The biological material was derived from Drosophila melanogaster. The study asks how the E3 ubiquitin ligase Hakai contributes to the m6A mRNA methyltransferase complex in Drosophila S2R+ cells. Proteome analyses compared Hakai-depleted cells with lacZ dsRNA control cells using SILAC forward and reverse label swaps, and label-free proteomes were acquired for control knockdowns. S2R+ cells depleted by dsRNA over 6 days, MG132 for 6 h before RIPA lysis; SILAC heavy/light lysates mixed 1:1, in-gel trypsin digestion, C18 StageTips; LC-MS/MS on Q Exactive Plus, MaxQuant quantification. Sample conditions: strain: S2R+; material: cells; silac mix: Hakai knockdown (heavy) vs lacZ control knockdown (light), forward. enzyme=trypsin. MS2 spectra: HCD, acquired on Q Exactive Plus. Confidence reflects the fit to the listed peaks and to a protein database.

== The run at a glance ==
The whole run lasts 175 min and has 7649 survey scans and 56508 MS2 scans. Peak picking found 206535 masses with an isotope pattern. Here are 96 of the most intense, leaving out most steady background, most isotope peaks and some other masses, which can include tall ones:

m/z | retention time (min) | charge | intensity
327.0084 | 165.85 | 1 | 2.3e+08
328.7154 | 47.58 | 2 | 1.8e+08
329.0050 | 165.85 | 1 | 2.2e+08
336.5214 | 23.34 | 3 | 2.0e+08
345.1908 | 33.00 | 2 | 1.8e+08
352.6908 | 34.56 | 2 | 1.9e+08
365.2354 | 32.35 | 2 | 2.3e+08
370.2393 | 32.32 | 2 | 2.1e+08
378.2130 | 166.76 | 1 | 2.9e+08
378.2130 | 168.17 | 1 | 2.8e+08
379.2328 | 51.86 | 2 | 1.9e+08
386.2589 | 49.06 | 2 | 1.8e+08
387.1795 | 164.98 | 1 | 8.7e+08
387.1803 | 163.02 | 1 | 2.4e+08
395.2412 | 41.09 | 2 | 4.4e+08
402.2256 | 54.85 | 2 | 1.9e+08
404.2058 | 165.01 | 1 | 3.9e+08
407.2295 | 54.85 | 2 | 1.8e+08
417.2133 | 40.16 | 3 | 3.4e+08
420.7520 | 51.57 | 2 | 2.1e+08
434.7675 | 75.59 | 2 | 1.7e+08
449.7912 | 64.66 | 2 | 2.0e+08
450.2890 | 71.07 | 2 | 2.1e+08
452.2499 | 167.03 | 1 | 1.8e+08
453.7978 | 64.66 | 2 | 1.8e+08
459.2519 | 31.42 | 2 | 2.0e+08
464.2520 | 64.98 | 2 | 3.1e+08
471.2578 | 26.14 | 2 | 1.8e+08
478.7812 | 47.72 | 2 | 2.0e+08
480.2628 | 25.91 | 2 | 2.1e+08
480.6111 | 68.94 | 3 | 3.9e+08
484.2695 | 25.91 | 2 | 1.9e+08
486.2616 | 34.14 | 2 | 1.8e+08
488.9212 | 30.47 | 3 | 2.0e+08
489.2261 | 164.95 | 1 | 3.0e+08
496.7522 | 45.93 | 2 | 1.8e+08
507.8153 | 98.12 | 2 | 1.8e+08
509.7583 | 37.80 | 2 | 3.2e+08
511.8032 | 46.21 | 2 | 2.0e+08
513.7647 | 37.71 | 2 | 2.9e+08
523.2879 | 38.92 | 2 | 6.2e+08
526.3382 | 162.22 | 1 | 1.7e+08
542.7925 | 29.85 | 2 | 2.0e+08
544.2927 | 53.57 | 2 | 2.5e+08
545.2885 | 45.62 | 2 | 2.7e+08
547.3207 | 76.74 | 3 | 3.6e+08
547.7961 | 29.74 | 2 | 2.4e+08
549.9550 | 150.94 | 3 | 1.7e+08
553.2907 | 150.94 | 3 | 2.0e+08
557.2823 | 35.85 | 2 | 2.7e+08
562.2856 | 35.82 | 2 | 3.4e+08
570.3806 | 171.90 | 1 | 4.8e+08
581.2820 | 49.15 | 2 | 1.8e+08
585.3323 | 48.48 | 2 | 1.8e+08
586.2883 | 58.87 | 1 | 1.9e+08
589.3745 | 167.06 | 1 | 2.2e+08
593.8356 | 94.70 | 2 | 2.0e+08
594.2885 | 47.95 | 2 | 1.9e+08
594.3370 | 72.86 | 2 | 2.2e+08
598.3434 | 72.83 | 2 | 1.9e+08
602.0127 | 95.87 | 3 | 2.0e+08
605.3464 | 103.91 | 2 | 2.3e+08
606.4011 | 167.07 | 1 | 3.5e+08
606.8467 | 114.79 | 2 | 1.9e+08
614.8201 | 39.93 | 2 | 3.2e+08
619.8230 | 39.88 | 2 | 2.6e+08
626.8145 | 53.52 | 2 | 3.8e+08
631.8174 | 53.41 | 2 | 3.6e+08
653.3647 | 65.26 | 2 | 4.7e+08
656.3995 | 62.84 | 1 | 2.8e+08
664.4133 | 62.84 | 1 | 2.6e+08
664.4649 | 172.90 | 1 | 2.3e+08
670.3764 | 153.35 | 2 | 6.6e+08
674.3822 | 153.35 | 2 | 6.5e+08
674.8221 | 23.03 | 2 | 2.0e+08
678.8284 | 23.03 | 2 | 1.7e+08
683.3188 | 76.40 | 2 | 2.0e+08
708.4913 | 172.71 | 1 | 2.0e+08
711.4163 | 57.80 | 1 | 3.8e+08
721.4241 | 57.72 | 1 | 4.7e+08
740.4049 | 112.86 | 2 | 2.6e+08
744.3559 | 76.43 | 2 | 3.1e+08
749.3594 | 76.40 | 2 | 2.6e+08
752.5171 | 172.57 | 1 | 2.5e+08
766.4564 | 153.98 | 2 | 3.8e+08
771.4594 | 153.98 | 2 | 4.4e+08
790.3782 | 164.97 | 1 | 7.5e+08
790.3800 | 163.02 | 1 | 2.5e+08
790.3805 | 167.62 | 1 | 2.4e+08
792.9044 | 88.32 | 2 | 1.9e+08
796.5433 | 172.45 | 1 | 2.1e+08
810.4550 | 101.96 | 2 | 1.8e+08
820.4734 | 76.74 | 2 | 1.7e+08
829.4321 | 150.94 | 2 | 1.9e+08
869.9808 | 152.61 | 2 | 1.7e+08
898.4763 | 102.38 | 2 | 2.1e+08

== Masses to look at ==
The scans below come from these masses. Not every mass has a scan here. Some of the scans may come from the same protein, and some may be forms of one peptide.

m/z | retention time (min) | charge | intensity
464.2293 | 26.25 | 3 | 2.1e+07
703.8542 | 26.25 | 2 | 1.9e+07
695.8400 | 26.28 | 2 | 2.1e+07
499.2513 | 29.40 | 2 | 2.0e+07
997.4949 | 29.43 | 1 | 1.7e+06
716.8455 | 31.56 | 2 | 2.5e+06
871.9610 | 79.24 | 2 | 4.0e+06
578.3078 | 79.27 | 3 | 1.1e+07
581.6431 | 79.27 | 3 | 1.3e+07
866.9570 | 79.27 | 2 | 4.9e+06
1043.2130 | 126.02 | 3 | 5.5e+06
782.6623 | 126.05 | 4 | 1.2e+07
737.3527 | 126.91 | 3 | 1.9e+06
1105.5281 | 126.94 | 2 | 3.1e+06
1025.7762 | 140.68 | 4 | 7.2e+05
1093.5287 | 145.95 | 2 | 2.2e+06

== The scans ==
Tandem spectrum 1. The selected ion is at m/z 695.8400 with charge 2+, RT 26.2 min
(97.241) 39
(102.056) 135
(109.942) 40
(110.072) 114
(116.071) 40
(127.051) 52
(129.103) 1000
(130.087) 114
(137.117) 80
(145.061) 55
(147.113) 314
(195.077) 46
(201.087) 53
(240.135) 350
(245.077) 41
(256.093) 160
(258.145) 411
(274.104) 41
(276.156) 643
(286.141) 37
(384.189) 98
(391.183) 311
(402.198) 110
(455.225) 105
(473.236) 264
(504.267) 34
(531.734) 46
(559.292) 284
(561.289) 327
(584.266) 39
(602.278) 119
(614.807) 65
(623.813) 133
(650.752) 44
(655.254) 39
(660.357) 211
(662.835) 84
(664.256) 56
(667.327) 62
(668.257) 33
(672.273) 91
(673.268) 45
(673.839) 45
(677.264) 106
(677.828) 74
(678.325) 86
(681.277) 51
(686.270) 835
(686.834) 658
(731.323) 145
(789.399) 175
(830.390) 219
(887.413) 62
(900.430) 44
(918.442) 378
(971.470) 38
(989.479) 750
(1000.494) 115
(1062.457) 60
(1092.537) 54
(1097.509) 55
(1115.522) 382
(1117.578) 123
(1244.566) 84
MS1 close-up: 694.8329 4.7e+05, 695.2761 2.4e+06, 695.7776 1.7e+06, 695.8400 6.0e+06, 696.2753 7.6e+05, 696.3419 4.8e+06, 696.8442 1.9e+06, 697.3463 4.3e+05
Peak identities: 147.113 (y1 +K), 276.156 (y2 +E), 391.183 (y3 +D), 504.267 (y4 +I), 561.289 (y5 +G), 660.357 (y6 +V), 789.399 (y7 +E), 918.442 (y8 +E), 989.479 (y9 +A), 1117.578 (y10 +K), 559.292 (y10++), 623.813 (y11++ +E), 667.327 (y12++ +S), 145.061 (b2 +GS), 274.104 (b3 +E), 402.198 (b4 +K), 473.236 (b5 +A), 602.278 (b6 +E), 731.323 (b7 +E), 830.390 (b8 +V), 887.413 (b9 +G), 1000.494 (b10 +I), 1115.522 (b11 +D), 1244.566 (b12 +E), 129.103 (y1-H2O), 130.087 (y1-NH3), 258.145 (y2-H2O), 900.430 (y8-H2O), 971.470 (y9-H2O), 614.807 (y11-H2O++), 127.051 (b2-H2O), 256.093 (b3-H2O), 384.189 (b4-H2O), 455.225 (b5-H2O), 584.266 (b6-H2O), 1097.509 (b11-H2O), 686.834 (p-H2O++), 201.087 (AE internal), 245.077 (DE internal), 286.141 (EVG internal), 102.056 (E immonium)
Peptide: GSEKAEEVGIDEK
Confidence in the match: confident, 99%
Lower-ranked matches: none close
Source protein: serine--tRNA ligase (SerRS, Q9VQL1)

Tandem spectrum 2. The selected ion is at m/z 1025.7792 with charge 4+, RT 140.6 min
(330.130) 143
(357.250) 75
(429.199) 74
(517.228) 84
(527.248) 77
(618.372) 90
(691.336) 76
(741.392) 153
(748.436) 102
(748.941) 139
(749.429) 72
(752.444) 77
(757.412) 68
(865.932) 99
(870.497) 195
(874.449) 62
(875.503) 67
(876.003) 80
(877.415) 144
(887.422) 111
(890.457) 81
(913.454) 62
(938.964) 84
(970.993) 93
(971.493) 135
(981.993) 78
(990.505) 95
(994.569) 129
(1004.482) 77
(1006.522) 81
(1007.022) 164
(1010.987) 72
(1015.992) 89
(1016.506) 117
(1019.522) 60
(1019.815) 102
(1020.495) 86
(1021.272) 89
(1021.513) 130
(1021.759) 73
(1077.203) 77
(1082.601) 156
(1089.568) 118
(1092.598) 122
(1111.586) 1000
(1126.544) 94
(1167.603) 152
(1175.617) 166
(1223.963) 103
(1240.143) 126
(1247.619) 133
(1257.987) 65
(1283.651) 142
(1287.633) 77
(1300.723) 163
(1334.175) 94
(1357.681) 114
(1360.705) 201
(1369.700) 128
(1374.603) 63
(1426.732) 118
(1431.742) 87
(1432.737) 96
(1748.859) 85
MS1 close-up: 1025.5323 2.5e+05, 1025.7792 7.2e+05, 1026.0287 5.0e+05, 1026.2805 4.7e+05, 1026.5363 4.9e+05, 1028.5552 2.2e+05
Peak identities: 357.250 (y3 +PIK), 870.497 (y8), 970.993 (y16++), 1006.522 (y17++ +A), 1111.586 (y19++ +PI), 741.392 (y19+++), 1175.617 (y20++ +Q), 1240.143 (y21++ +E), 1283.651 (y22++ +S), 1334.175 (y23++ +T), 1369.700 (y24++ +A), 1223.963 (y32+++), 330.130 (b3 +AEE), 429.199 (b4 +V), 1247.619 (b11), 1360.705 (b12 +I), 1431.742 (b13 +A), 1748.859 (b16 +TSE), 938.964 (b17++ +Q), 865.932 (b16-H2O++), 971.493 (y16++ isotope), 1007.022 (y17++ isotope), 1432.737 (b13 isotope)
Peptide: AEEVGIDEKYLIATSEQPIAAYHRDEWLPESSLPIK selected as M+2
Confidence in the match: fairly confident, 90%
Lower-ranked matches: none close
Source protein: serine--tRNA ligase (SerRS, Q9VQL1)

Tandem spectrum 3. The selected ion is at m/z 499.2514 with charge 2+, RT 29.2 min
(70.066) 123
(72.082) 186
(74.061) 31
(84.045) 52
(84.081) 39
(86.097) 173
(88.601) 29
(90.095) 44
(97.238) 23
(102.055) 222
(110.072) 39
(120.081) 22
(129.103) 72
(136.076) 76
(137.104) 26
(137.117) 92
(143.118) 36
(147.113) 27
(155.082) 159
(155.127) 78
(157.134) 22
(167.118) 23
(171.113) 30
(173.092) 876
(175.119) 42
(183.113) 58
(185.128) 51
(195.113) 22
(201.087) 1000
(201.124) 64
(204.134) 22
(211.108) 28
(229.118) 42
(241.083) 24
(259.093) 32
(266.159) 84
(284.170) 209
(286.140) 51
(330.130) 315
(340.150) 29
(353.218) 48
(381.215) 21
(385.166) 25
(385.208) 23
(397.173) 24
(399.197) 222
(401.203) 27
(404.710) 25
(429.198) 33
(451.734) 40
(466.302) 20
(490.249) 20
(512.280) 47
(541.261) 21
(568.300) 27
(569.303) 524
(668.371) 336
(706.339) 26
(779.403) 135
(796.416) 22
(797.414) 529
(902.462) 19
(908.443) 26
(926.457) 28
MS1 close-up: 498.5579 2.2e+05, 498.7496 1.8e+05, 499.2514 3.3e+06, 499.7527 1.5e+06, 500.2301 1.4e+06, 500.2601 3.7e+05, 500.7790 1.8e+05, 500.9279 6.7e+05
Peak identities: 155.127 (y1 +K[+8.0142]), 284.170 (y2 +E), 399.197 (y3 +D), 512.280 (y4 +I), 569.303 (y5 +G), 668.371 (y6 +V), 797.414 (y7 +E), 926.457 (y8 +E), 201.087 (b2 +AE), 330.130 (b3 +E), 429.198 (b4 +V), 137.117 (y1-H2O), 266.159 (y2-H2O), 779.403 (y7-H2O), 908.443 (y8-H2O), 173.092 (a2), 401.203 (a4), 490.249 (p-H2O++), 143.118 (GI-CO internal), 171.113 (GI internal), 201.124 (EV-CO internal), 211.108 (EV-H2O internal), 229.118 (EV internal), 241.083 (EE-H2O internal), 259.093 (EE internal), 286.140 (EVG internal), 385.208 (VGID internal), 72.082 (V immonium), 84.045 (E-H2O immonium), 86.097 (L/I immonium), 102.055 (E immonium)
Peptide: AEEVGIDEK[+8.0142]
Confidence in the match: confident, 99%
Lower-ranked matches: none close
Source protein: serine--tRNA ligase (SerRS, Q9VQL1)

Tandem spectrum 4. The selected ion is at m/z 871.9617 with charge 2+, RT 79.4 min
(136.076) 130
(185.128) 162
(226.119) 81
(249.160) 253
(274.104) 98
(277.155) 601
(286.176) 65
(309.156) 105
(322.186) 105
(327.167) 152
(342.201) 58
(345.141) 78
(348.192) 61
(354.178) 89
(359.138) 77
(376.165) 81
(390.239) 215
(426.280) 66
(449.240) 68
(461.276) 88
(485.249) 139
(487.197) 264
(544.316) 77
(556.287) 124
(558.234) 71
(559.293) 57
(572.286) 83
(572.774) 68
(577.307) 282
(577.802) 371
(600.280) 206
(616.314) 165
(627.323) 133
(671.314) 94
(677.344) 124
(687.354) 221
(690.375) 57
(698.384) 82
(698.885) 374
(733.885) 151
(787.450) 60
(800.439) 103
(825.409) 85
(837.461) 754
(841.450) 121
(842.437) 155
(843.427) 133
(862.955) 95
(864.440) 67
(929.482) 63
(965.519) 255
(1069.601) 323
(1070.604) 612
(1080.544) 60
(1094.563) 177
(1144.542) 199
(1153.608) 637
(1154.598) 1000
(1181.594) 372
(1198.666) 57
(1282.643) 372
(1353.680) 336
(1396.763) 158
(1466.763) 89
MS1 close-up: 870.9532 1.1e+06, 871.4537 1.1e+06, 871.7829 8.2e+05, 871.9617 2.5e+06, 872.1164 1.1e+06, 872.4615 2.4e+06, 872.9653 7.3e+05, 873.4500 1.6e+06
Peak identities: 185.128 (y1 +R[+10.0083]), 322.186 (y2 +H), 485.249 (y3 +Y), 556.287 (y4 +A), 627.323 (y5 +A), 837.461 (y7 +PI), 965.519 (y8 +Q), 1094.563 (y9 +E), 1181.594 (y10 +S), 1282.643 (y11 +T), 1353.680 (y12 +A), 677.344 (y12++), 1466.763 (y13 +I), 733.885 (y13++), 277.155 (b2 +YL), 390.239 (b3 +I), 461.276 (b4 +A), 544.316 (b5-H2O), 249.160 (a2), 862.955 (p-H2O++), 286.176 (IAT internal), 345.141 (SEQ internal), 136.076 (Y immonium)
Peptide: YLIATSEQPIAAYHR[+10.0083]
Confidence in the match: confident, 99%
Lower-ranked matches: none close
Source protein: serine--tRNA ligase (SerRS, Q9VQL1)

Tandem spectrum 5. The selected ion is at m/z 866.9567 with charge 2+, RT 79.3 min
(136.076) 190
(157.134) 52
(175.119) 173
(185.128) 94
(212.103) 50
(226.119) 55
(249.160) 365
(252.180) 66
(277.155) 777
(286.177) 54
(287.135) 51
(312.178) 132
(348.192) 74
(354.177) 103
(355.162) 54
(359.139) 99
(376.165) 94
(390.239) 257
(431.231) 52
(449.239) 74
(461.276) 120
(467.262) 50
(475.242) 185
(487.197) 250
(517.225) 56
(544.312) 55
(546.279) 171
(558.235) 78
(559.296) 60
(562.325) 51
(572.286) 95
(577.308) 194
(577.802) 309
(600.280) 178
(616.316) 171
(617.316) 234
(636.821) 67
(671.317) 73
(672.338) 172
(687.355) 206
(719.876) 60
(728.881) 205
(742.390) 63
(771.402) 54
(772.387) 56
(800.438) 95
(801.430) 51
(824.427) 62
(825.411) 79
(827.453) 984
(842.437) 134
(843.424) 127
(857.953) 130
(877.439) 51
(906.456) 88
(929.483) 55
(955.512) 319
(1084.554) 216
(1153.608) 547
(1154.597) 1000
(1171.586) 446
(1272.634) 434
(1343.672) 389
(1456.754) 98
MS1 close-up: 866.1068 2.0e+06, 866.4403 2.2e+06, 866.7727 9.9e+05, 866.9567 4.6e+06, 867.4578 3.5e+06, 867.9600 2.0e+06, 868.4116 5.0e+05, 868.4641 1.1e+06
Compared with scan 4, this peptide measures about 10.01 Da lighter. Shared peaks include scan 4's b2, b3 and b4. Shifted by that mass: that scan's y1 to 175.119, y2 to 312.178, y3 to 475.242, y4 to 546.279, y5 to 617.316.
Peak identities: 175.119 (y1 +R), 312.178 (y2 +H), 475.242 (y3 +Y), 546.279 (y4 +A), 617.316 (y5 +A), 827.453 (y7 +PI), 955.512 (y8 +Q), 1084.554 (y9 +E), 1171.586 (y10 +S), 1272.634 (y11 +T), 636.821 (y11++), 1343.672 (y12 +A), 672.338 (y12++), 1456.754 (y13 +I), 728.881 (y13++), 277.155 (b2 +YL), 390.239 (b3 +I), 461.276 (b4 +A), 562.325 (b5 +T), 906.456 (b8 +SEQ), 719.876 (y13-H2O++), 544.312 (b5-H2O), 249.160 (a2), 857.953 (p-H2O++), 157.134 (IA-CO internal), 185.128 (IA internal), 226.119 (QP internal), 286.177 (IAT internal), 355.162 (EQP internal), 136.076 (Y immonium)
Peptide: YLIATSEQPIAAYHR
Confidence in the match: confident, 99%
Lower-ranked matches: none close
Source protein: serine--tRNA ligase (SerRS, Q9VQL1)

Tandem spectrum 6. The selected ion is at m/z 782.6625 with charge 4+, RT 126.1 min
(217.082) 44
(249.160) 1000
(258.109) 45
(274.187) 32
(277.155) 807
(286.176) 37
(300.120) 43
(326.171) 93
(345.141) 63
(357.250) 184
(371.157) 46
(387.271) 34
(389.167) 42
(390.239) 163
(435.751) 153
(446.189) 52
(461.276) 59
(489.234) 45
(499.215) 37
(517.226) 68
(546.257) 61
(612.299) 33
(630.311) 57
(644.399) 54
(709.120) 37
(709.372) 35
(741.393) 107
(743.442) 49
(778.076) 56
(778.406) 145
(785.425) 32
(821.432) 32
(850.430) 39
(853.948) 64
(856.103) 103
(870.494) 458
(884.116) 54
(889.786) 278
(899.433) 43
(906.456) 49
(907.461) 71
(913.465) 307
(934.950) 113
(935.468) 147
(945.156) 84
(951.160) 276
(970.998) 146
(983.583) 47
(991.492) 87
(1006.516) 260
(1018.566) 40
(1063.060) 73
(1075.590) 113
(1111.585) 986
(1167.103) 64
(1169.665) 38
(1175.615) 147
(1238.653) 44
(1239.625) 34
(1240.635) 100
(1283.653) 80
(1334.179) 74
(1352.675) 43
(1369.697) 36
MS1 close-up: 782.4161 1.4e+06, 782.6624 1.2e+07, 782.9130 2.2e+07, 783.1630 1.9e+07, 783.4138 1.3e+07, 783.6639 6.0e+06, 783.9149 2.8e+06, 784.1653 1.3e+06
Relative to scan 5, this peptide measures about 1394.72 Da heavier. Recurring here: that scan's b2, b3, b4 and b8. Shifted by that mass, divided by the ion's charge: that scan's y11++ to 1334.179 (y23++ here), y12++ to 1369.697 (y24++ here).
Peak identities: 357.250 (y3 +PIK), 644.399 (y6 +SSL), 870.494 (y8 +PE), 435.751 (y8++), 983.583 (y9 +L), 1169.665 (y10 +W), 785.425 (y13++ +RDE), 853.948 (y14++ +H), 970.998 (y16++ +AY), 1006.516 (y17++ +A), 1063.060 (y18++ +I), 1111.585 (y19++ +P), 741.393 (y19+++), 1175.615 (y20++ +Q), 1283.653 (y22++ +SE), 856.103 (y22+++), 1334.179 (y23++ +T), 889.786 (y23+++), 1369.697 (y24++ +A), 913.465 (y24+++), 951.160 (y25+++ +I), 277.155 (b2 +YL), 390.239 (b3 +I), 461.276 (b4 +A), 778.406 (b7 +TSE), 906.456 (b8 +Q), 1167.103 (y20-NH3++), 249.160 (a2), 217.082 (SE internal), 258.109 (EQ internal), 286.176 (IAT internal), 345.141 (SEQ internal), 389.167 (ATSE internal), 446.189 (TSEQ internal)
Peptide: YLIATSEQPIAAYHRDEWLPESSLPIK
Confidence in the match: confident, 99%
Lower-ranked matches: none close
Source protein: serine--tRNA ligase (SerRS, Q9VQL1)

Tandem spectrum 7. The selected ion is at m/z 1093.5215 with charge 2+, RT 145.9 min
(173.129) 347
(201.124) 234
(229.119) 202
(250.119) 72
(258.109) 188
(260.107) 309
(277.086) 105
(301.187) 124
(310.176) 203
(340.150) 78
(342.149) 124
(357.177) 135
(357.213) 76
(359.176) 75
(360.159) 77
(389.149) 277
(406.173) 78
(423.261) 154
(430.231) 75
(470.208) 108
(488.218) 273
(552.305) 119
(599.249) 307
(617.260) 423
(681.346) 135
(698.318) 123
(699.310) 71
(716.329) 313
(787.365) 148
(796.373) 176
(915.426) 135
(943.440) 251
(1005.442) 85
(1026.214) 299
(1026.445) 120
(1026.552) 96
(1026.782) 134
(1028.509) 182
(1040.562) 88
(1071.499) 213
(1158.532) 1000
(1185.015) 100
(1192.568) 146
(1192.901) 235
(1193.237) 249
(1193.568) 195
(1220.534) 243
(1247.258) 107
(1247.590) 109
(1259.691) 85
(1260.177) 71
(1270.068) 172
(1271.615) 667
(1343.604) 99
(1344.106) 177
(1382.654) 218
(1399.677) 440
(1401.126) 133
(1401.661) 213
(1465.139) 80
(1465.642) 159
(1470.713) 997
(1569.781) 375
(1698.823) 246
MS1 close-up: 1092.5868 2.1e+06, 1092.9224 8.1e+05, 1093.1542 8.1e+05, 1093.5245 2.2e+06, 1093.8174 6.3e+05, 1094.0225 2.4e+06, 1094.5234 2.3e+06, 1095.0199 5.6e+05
Peak identities: 310.176 (y2 +YK), 423.261 (y3 +L), 552.305 (y4 +E), 681.346 (y5 +E), 796.373 (y6 +D), 943.440 (y7 +F), 1071.499 (y8 +Q), 1158.532 (y9 +S), 1271.615 (y10 +L), 1399.677 (y11 +Q), 1470.713 (y12 +A), 1569.781 (y13 +V), 1698.823 (y14 +E), 229.119 (b2 +EV), 360.159 (b3 +M), 488.218 (b4 +Q), 617.260 (b5 +E), 716.329 (b6 +V), 787.365 (b7 +A), 915.426 (b8 +Q), 1028.509 (b9 +L), 1382.654 (y11-NH3), 342.149 (b3-H2O), 470.208 (b4-H2O), 599.249 (b5-H2O), 698.318 (b6-H2O), 201.124 (a2), 258.109 (QE internal), 260.107 (MQ internal), 357.177 (QEV internal), 359.176 (VMQ internal), 389.149 (MQE internal)
Peptide: EVMQEVAQLSQFDEELYK
Confidence in the match: confident, 99%
Lower-ranked matches: none close
Source protein: serine--tRNA ligase (SerRS, Q9VQL1)

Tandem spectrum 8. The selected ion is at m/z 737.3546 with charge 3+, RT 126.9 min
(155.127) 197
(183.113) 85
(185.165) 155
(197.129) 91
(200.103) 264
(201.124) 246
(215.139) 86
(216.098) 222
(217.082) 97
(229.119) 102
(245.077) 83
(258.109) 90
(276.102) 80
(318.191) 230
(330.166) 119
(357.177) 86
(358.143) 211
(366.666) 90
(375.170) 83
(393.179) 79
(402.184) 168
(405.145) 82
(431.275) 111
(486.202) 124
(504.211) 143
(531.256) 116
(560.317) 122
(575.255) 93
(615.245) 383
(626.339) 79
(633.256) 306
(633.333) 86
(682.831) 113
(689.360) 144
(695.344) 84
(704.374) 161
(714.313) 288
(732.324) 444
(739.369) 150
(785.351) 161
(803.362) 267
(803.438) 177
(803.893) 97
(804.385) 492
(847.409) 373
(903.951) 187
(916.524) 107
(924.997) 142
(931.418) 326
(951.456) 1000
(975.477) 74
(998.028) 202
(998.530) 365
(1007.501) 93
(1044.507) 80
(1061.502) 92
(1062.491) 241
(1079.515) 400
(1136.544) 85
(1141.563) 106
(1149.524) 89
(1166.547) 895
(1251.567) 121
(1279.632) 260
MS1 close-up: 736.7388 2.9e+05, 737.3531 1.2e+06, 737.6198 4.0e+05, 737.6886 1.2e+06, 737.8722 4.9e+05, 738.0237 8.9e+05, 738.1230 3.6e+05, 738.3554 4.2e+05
Peak identities: 155.127 (y1 +K[+8.0142]), 318.191 (y2 +Y), 431.275 (y3 +L), 560.317 (y4 +E), 689.360 (y5 +E), 804.385 (y6 +D), 951.456 (y7 +F), 1079.515 (y8 +Q), 1166.547 (y9 +S), 1279.632 (y10 +L), 229.119 (b2 +EV), 504.211 (b4 +M[+15.9949]Q), 633.256 (b5 +E), 732.324 (b6 +V), 803.362 (b7 +A), 931.418 (b8 +Q), 1044.507 (b9 +L), 1061.502 (y8-H2O), 1062.491 (y8-NH3), 531.256 (y8-H2O++), 1149.524 (y9-NH3), 695.344 (y11-H2O++), 358.143 (b3-H2O), 486.202 (b4-H2O), 615.245 (b5-H2O), 714.313 (b6-H2O), 785.351 (b7-H2O), 201.124 (a2), 200.103 (AQ internal), 216.098 (SQ internal), 217.082 (DE-CO internal), 245.077 (DE internal), 258.109 (QE internal), 276.102 (M[+15.9949]Q internal), 357.177 (QEV internal), 375.170 (VM[+15.9949]Q internal), 405.145 (M[+15.9949]QE internal)
Peptide: EVM[+15.9949]QEVAQLSQFDEELYK[+8.0142]
Confidence in the match: confident, 99%
Lower-ranked matches: none close
Source protein: serine--tRNA ligase (SerRS, Q9VQL1)

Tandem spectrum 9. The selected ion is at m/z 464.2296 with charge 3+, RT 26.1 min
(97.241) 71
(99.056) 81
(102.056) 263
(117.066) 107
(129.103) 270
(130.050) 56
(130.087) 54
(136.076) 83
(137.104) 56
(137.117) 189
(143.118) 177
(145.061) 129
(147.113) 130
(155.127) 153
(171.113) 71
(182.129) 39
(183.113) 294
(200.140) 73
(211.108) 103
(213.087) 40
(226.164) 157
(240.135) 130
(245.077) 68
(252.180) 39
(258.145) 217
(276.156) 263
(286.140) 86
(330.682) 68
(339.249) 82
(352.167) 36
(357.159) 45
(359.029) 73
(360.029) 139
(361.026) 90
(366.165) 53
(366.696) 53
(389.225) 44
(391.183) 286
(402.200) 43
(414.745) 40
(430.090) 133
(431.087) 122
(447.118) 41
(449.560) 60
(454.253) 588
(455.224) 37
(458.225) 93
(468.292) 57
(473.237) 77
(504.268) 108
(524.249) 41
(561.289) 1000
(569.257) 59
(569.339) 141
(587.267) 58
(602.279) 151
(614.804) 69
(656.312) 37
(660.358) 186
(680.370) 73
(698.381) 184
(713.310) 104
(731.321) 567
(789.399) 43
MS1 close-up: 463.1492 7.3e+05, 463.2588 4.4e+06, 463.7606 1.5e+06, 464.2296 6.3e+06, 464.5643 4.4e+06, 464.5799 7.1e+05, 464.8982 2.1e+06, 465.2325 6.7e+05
The same neutral mass as scan 1, at another charge and at about the same time. The peaks in common include scan 1's b7, y1, y2, y3, y4, y5, y6 and y7.
Peak identities: 147.113 (y1 +K), 276.156 (y2 +E), 391.183 (y3 +D), 504.268 (y4 +I), 561.289 (y5 +G), 660.358 (y6 +V), 330.682 (y6++), 789.399 (y7 +E), 145.061 (b2 +GS), 402.200 (b4 +EK), 473.237 (b5 +A), 602.279 (b6 +E), 731.321 (b7 +E), 366.165 (b7++), 129.103 (y1-H2O), 130.087 (y1-NH3), 258.145 (y2-H2O), 614.804 (y11-H2O++), 455.224 (b5-H2O), 713.310 (b7-H2O), 357.159 (b7-H2O++), 117.066 (a2), 458.225 (p-H2O+++), 143.118 (GI-CO internal), 171.113 (GI internal), 200.140 (KA internal), 245.077 (DE internal), 286.140 (EVG internal), 102.056 (E immonium)
Peptide: GSEKAEEVGIDEK
Confidence in the match: confident, 99%
Lower-ranked matches: none close
Source protein: serine--tRNA ligase (SerRS, Q9VQL1)

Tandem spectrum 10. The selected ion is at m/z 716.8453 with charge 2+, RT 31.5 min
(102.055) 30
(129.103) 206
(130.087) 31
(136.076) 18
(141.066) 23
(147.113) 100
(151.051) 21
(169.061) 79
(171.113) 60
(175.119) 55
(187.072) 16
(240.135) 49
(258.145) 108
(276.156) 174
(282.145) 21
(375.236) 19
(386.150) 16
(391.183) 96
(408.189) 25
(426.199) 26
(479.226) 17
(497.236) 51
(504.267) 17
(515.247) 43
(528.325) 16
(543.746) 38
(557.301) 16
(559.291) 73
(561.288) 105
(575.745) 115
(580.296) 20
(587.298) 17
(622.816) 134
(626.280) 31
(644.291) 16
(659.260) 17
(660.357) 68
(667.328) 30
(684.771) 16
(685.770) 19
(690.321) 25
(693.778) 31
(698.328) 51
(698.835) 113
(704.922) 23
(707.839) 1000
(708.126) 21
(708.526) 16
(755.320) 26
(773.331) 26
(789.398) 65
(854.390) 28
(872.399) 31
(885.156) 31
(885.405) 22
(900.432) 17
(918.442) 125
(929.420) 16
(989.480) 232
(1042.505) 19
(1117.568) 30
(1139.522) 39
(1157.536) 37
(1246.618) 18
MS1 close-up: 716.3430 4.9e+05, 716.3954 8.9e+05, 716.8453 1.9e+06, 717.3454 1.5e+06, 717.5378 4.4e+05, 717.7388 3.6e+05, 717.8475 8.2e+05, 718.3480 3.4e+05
Compared with scan 9, this peptide measures about 42.01 Da heavier. Shared peaks include that scan's y1, y2, y3, y4, y5, y6 and y7. Shifted by that mass: that scan's b2 to 187.072, b5 to 515.247, b6 to 644.291, b7 to 773.331.
Peak identities: 147.113 (y1 +K), 276.156 (y2 +E), 391.183 (y3 +D), 504.267 (y4 +I), 561.288 (y5 +G), 660.357 (y6 +V), 789.398 (y7 +E), 918.442 (y8 +E), 989.480 (y9 +A), 1117.568 (y10 +K), 559.291 (y10++), 1246.618 (y11 +E), 667.328 (y12++ +S), 187.072 (b2 +[+42.0106]-GS), 515.247 (b5 +EKA), 644.291 (b6 +E), 773.331 (b7 +E), 872.399 (b8 +V), 929.420 (b9 +G), 1042.505 (b10 +I), 1157.536 (b11 +D), 129.103 (y1-H2O), 130.087 (y1-NH3), 258.145 (y2-H2O), 900.432 (y8-H2O), 169.061 (b2-H2O), 426.199 (b4-H2O), 497.236 (b5-H2O), 626.280 (b6-H2O), 755.320 (b7-H2O), 854.390 (b8-H2O), 1139.522 (b11-H2O), 707.839 (p-H2O++), 171.113 (GI internal), 102.055 (E immonium)
Peptide: [+42.0106]-GSEKAEEVGIDEK
Confidence in the match: fairly confident, 85%
Lower-ranked matches: none close
Source protein: serine--tRNA ligase (SerRS, Q9VQL1)

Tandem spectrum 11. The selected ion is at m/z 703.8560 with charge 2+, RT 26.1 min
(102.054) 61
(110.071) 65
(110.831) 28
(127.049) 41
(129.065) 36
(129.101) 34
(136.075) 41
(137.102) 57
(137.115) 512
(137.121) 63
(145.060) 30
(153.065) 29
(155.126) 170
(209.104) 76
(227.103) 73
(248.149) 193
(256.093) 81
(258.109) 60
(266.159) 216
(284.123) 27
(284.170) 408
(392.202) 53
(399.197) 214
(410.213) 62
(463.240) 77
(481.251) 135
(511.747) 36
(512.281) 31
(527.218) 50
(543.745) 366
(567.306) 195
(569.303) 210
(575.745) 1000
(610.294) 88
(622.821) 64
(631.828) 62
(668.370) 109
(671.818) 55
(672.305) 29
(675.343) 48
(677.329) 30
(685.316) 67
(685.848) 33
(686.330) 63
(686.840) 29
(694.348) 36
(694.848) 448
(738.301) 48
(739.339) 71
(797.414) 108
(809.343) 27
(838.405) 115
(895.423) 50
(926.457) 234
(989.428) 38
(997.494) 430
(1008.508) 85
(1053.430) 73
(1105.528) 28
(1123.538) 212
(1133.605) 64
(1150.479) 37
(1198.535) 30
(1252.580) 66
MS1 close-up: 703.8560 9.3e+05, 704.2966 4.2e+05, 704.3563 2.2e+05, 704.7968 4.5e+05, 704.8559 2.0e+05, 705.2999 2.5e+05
Against scan 1, the neutral mass is about 16.03 Da heavier. The peaks in common include scan 1's b2. Moved by the same mass, divided by the ion's charge: that scan's y10 to 1133.605, y10++ to 567.306, y11++ to 631.828, y12++ to 675.343.
Peak identities: 155.126 (y1 +K[+8.0142]), 284.170 (y2 +E), 399.197 (y3 +D), 512.281 (y4 +I), 569.303 (y5 +G), 668.370 (y6 +V), 797.414 (y7 +E), 926.457 (y8 +E), 997.494 (y9 +A), 1133.605 (y10 +K[+8.0142]), 567.306 (y10++), 631.828 (y11++ +E), 675.343 (y12++ +S), 145.060 (b2 +GS), 410.213 (b4 +EK[+8.0142]), 481.251 (b5 +A), 610.294 (b6 +E), 739.339 (b7 +E), 838.405 (b8 +V), 895.423 (b9 +G), 1008.508 (b10 +I), 1123.538 (b11 +D), 1252.580 (b12 +E), 137.115 (y1-H2O), 266.159 (y2-H2O), 622.821 (y11-H2O++), 127.049 (b2-H2O), 256.093 (b3-H2O), 392.202 (b4-H2O), 463.240 (b5-H2O), 1105.528 (b11-H2O), 694.848 (p-H2O++), 102.054 (E immonium)
Peptide: GSEK[+8.0142]AEEVGIDEK[+8.0142]
Confidence in the match: confident, 99%
Lower-ranked matches: none close
Source protein: serine--tRNA ligase (SerRS, Q9VQL1)

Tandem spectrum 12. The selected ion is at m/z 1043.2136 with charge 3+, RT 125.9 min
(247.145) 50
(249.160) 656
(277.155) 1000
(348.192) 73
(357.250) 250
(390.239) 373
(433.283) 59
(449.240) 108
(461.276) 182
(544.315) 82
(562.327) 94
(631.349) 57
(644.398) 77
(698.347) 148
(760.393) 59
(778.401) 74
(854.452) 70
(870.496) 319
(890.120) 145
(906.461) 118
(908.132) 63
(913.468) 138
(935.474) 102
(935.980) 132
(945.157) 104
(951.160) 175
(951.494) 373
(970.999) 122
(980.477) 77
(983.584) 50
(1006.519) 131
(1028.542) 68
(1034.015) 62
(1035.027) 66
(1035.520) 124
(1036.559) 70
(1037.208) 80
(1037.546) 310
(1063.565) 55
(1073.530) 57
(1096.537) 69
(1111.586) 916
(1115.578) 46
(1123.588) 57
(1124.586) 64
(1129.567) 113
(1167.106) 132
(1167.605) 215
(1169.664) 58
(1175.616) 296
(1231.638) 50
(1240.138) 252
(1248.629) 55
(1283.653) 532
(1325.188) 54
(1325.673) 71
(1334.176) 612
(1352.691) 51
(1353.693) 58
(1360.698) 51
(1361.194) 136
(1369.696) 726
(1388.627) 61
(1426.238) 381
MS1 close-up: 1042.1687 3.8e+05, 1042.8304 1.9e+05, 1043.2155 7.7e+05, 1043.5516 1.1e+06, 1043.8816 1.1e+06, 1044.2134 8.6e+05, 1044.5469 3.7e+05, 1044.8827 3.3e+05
The same neutral mass as scan 6, in a different charge state and at about the same time. Recurring here: that scan's y17++, y19++, y20++, y22++, y23++, y24++, y24+++ and y25+++.
Peak identities: 357.250 (y3 +PIK), 644.398 (y6 +SSL), 870.496 (y8 +PE), 983.584 (y9 +L), 1169.664 (y10 +W), 935.474 (y15++), 970.999 (y16++ +A), 1006.519 (y17++ +A), 1111.586 (y19++ +PI), 1175.616 (y20++ +Q), 1240.138 (y21++ +E), 1283.653 (y22++ +S), 1334.176 (y23++ +T), 1369.696 (y24++ +A), 913.468 (y24+++), 1426.238 (y25++ +I), 951.160 (y25+++), 277.155 (b2 +YL), 390.239 (b3 +I), 461.276 (b4 +A), 562.327 (b5 +T), 778.401 (b7 +SE), 906.461 (b8 +Q), 1129.567 (b19++), 1167.106 (y20-NH3++), 1325.673 (y23-NH3++), 1360.698 (y24-H2O++), 1361.194 (y24-NH3++), 544.315 (b5-H2O), 631.349 (b6-H2O), 760.393 (b7-H2O), 249.160 (a2), 433.283 (a4), 1037.208 (p-H2O+++), 935.980 (y15++ isotope), 951.494 (y25+++ isotope), 1167.605 (y20-NH3++ isotope)
Peptide: YLIATSEQPIAAYHRDEWLPESSLPIK
Confidence in the match: confident, 99%
Lower-ranked matches: none close
Source protein: serine--tRNA ligase (SerRS, Q9VQL1)

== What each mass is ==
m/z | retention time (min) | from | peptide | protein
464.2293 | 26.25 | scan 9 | GSEKAEEVGIDEK | SerRS
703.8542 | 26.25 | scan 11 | GSEK[+8.0142]AEEVGIDEK[+8.0142] | SerRS
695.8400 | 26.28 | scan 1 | GSEKAEEVGIDEK | SerRS
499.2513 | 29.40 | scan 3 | AEEVGIDEK[+8.0142] | SerRS
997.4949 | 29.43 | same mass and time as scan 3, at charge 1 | AEEVGIDEK[+8.0142] | SerRS
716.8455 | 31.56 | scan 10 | [+42.0106]-GSEKAEEVGIDEK | SerRS
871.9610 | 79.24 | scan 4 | YLIATSEQPIAAYHR[+10.0083] | SerRS
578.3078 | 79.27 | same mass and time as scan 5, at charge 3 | YLIATSEQPIAAYHR | SerRS
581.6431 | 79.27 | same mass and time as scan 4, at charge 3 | YLIATSEQPIAAYHR[+10.0083] | SerRS
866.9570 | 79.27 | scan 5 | YLIATSEQPIAAYHR | SerRS
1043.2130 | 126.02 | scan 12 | YLIATSEQPIAAYHRDEWLPESSLPIK | SerRS
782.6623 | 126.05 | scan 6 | YLIATSEQPIAAYHRDEWLPESSLPIK | SerRS
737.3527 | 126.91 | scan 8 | EVM[+15.9949]QEVAQLSQFDEELYK[+8.0142] | SerRS
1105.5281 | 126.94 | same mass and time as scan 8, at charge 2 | EVM[+15.9949]QEVAQLSQFDEELYK[+8.0142] | SerRS
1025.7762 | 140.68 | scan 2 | AEEVGIDEKYLIATSEQPIAAYHRDEWLPESSLPIK selected as M+2 | SerRS
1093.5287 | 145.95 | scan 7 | EVMQEVAQLSQFDEELYK | SerRS

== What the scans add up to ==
- Scans 1, 2, 3, 4, 5, 6, 7, 8, 9, 10, 11 and 12: 6 peptides of serine--tRNA ligase (SerRS, Q9VQL1). These scans cover residues 233-250 and 255-294 of its 501 residues.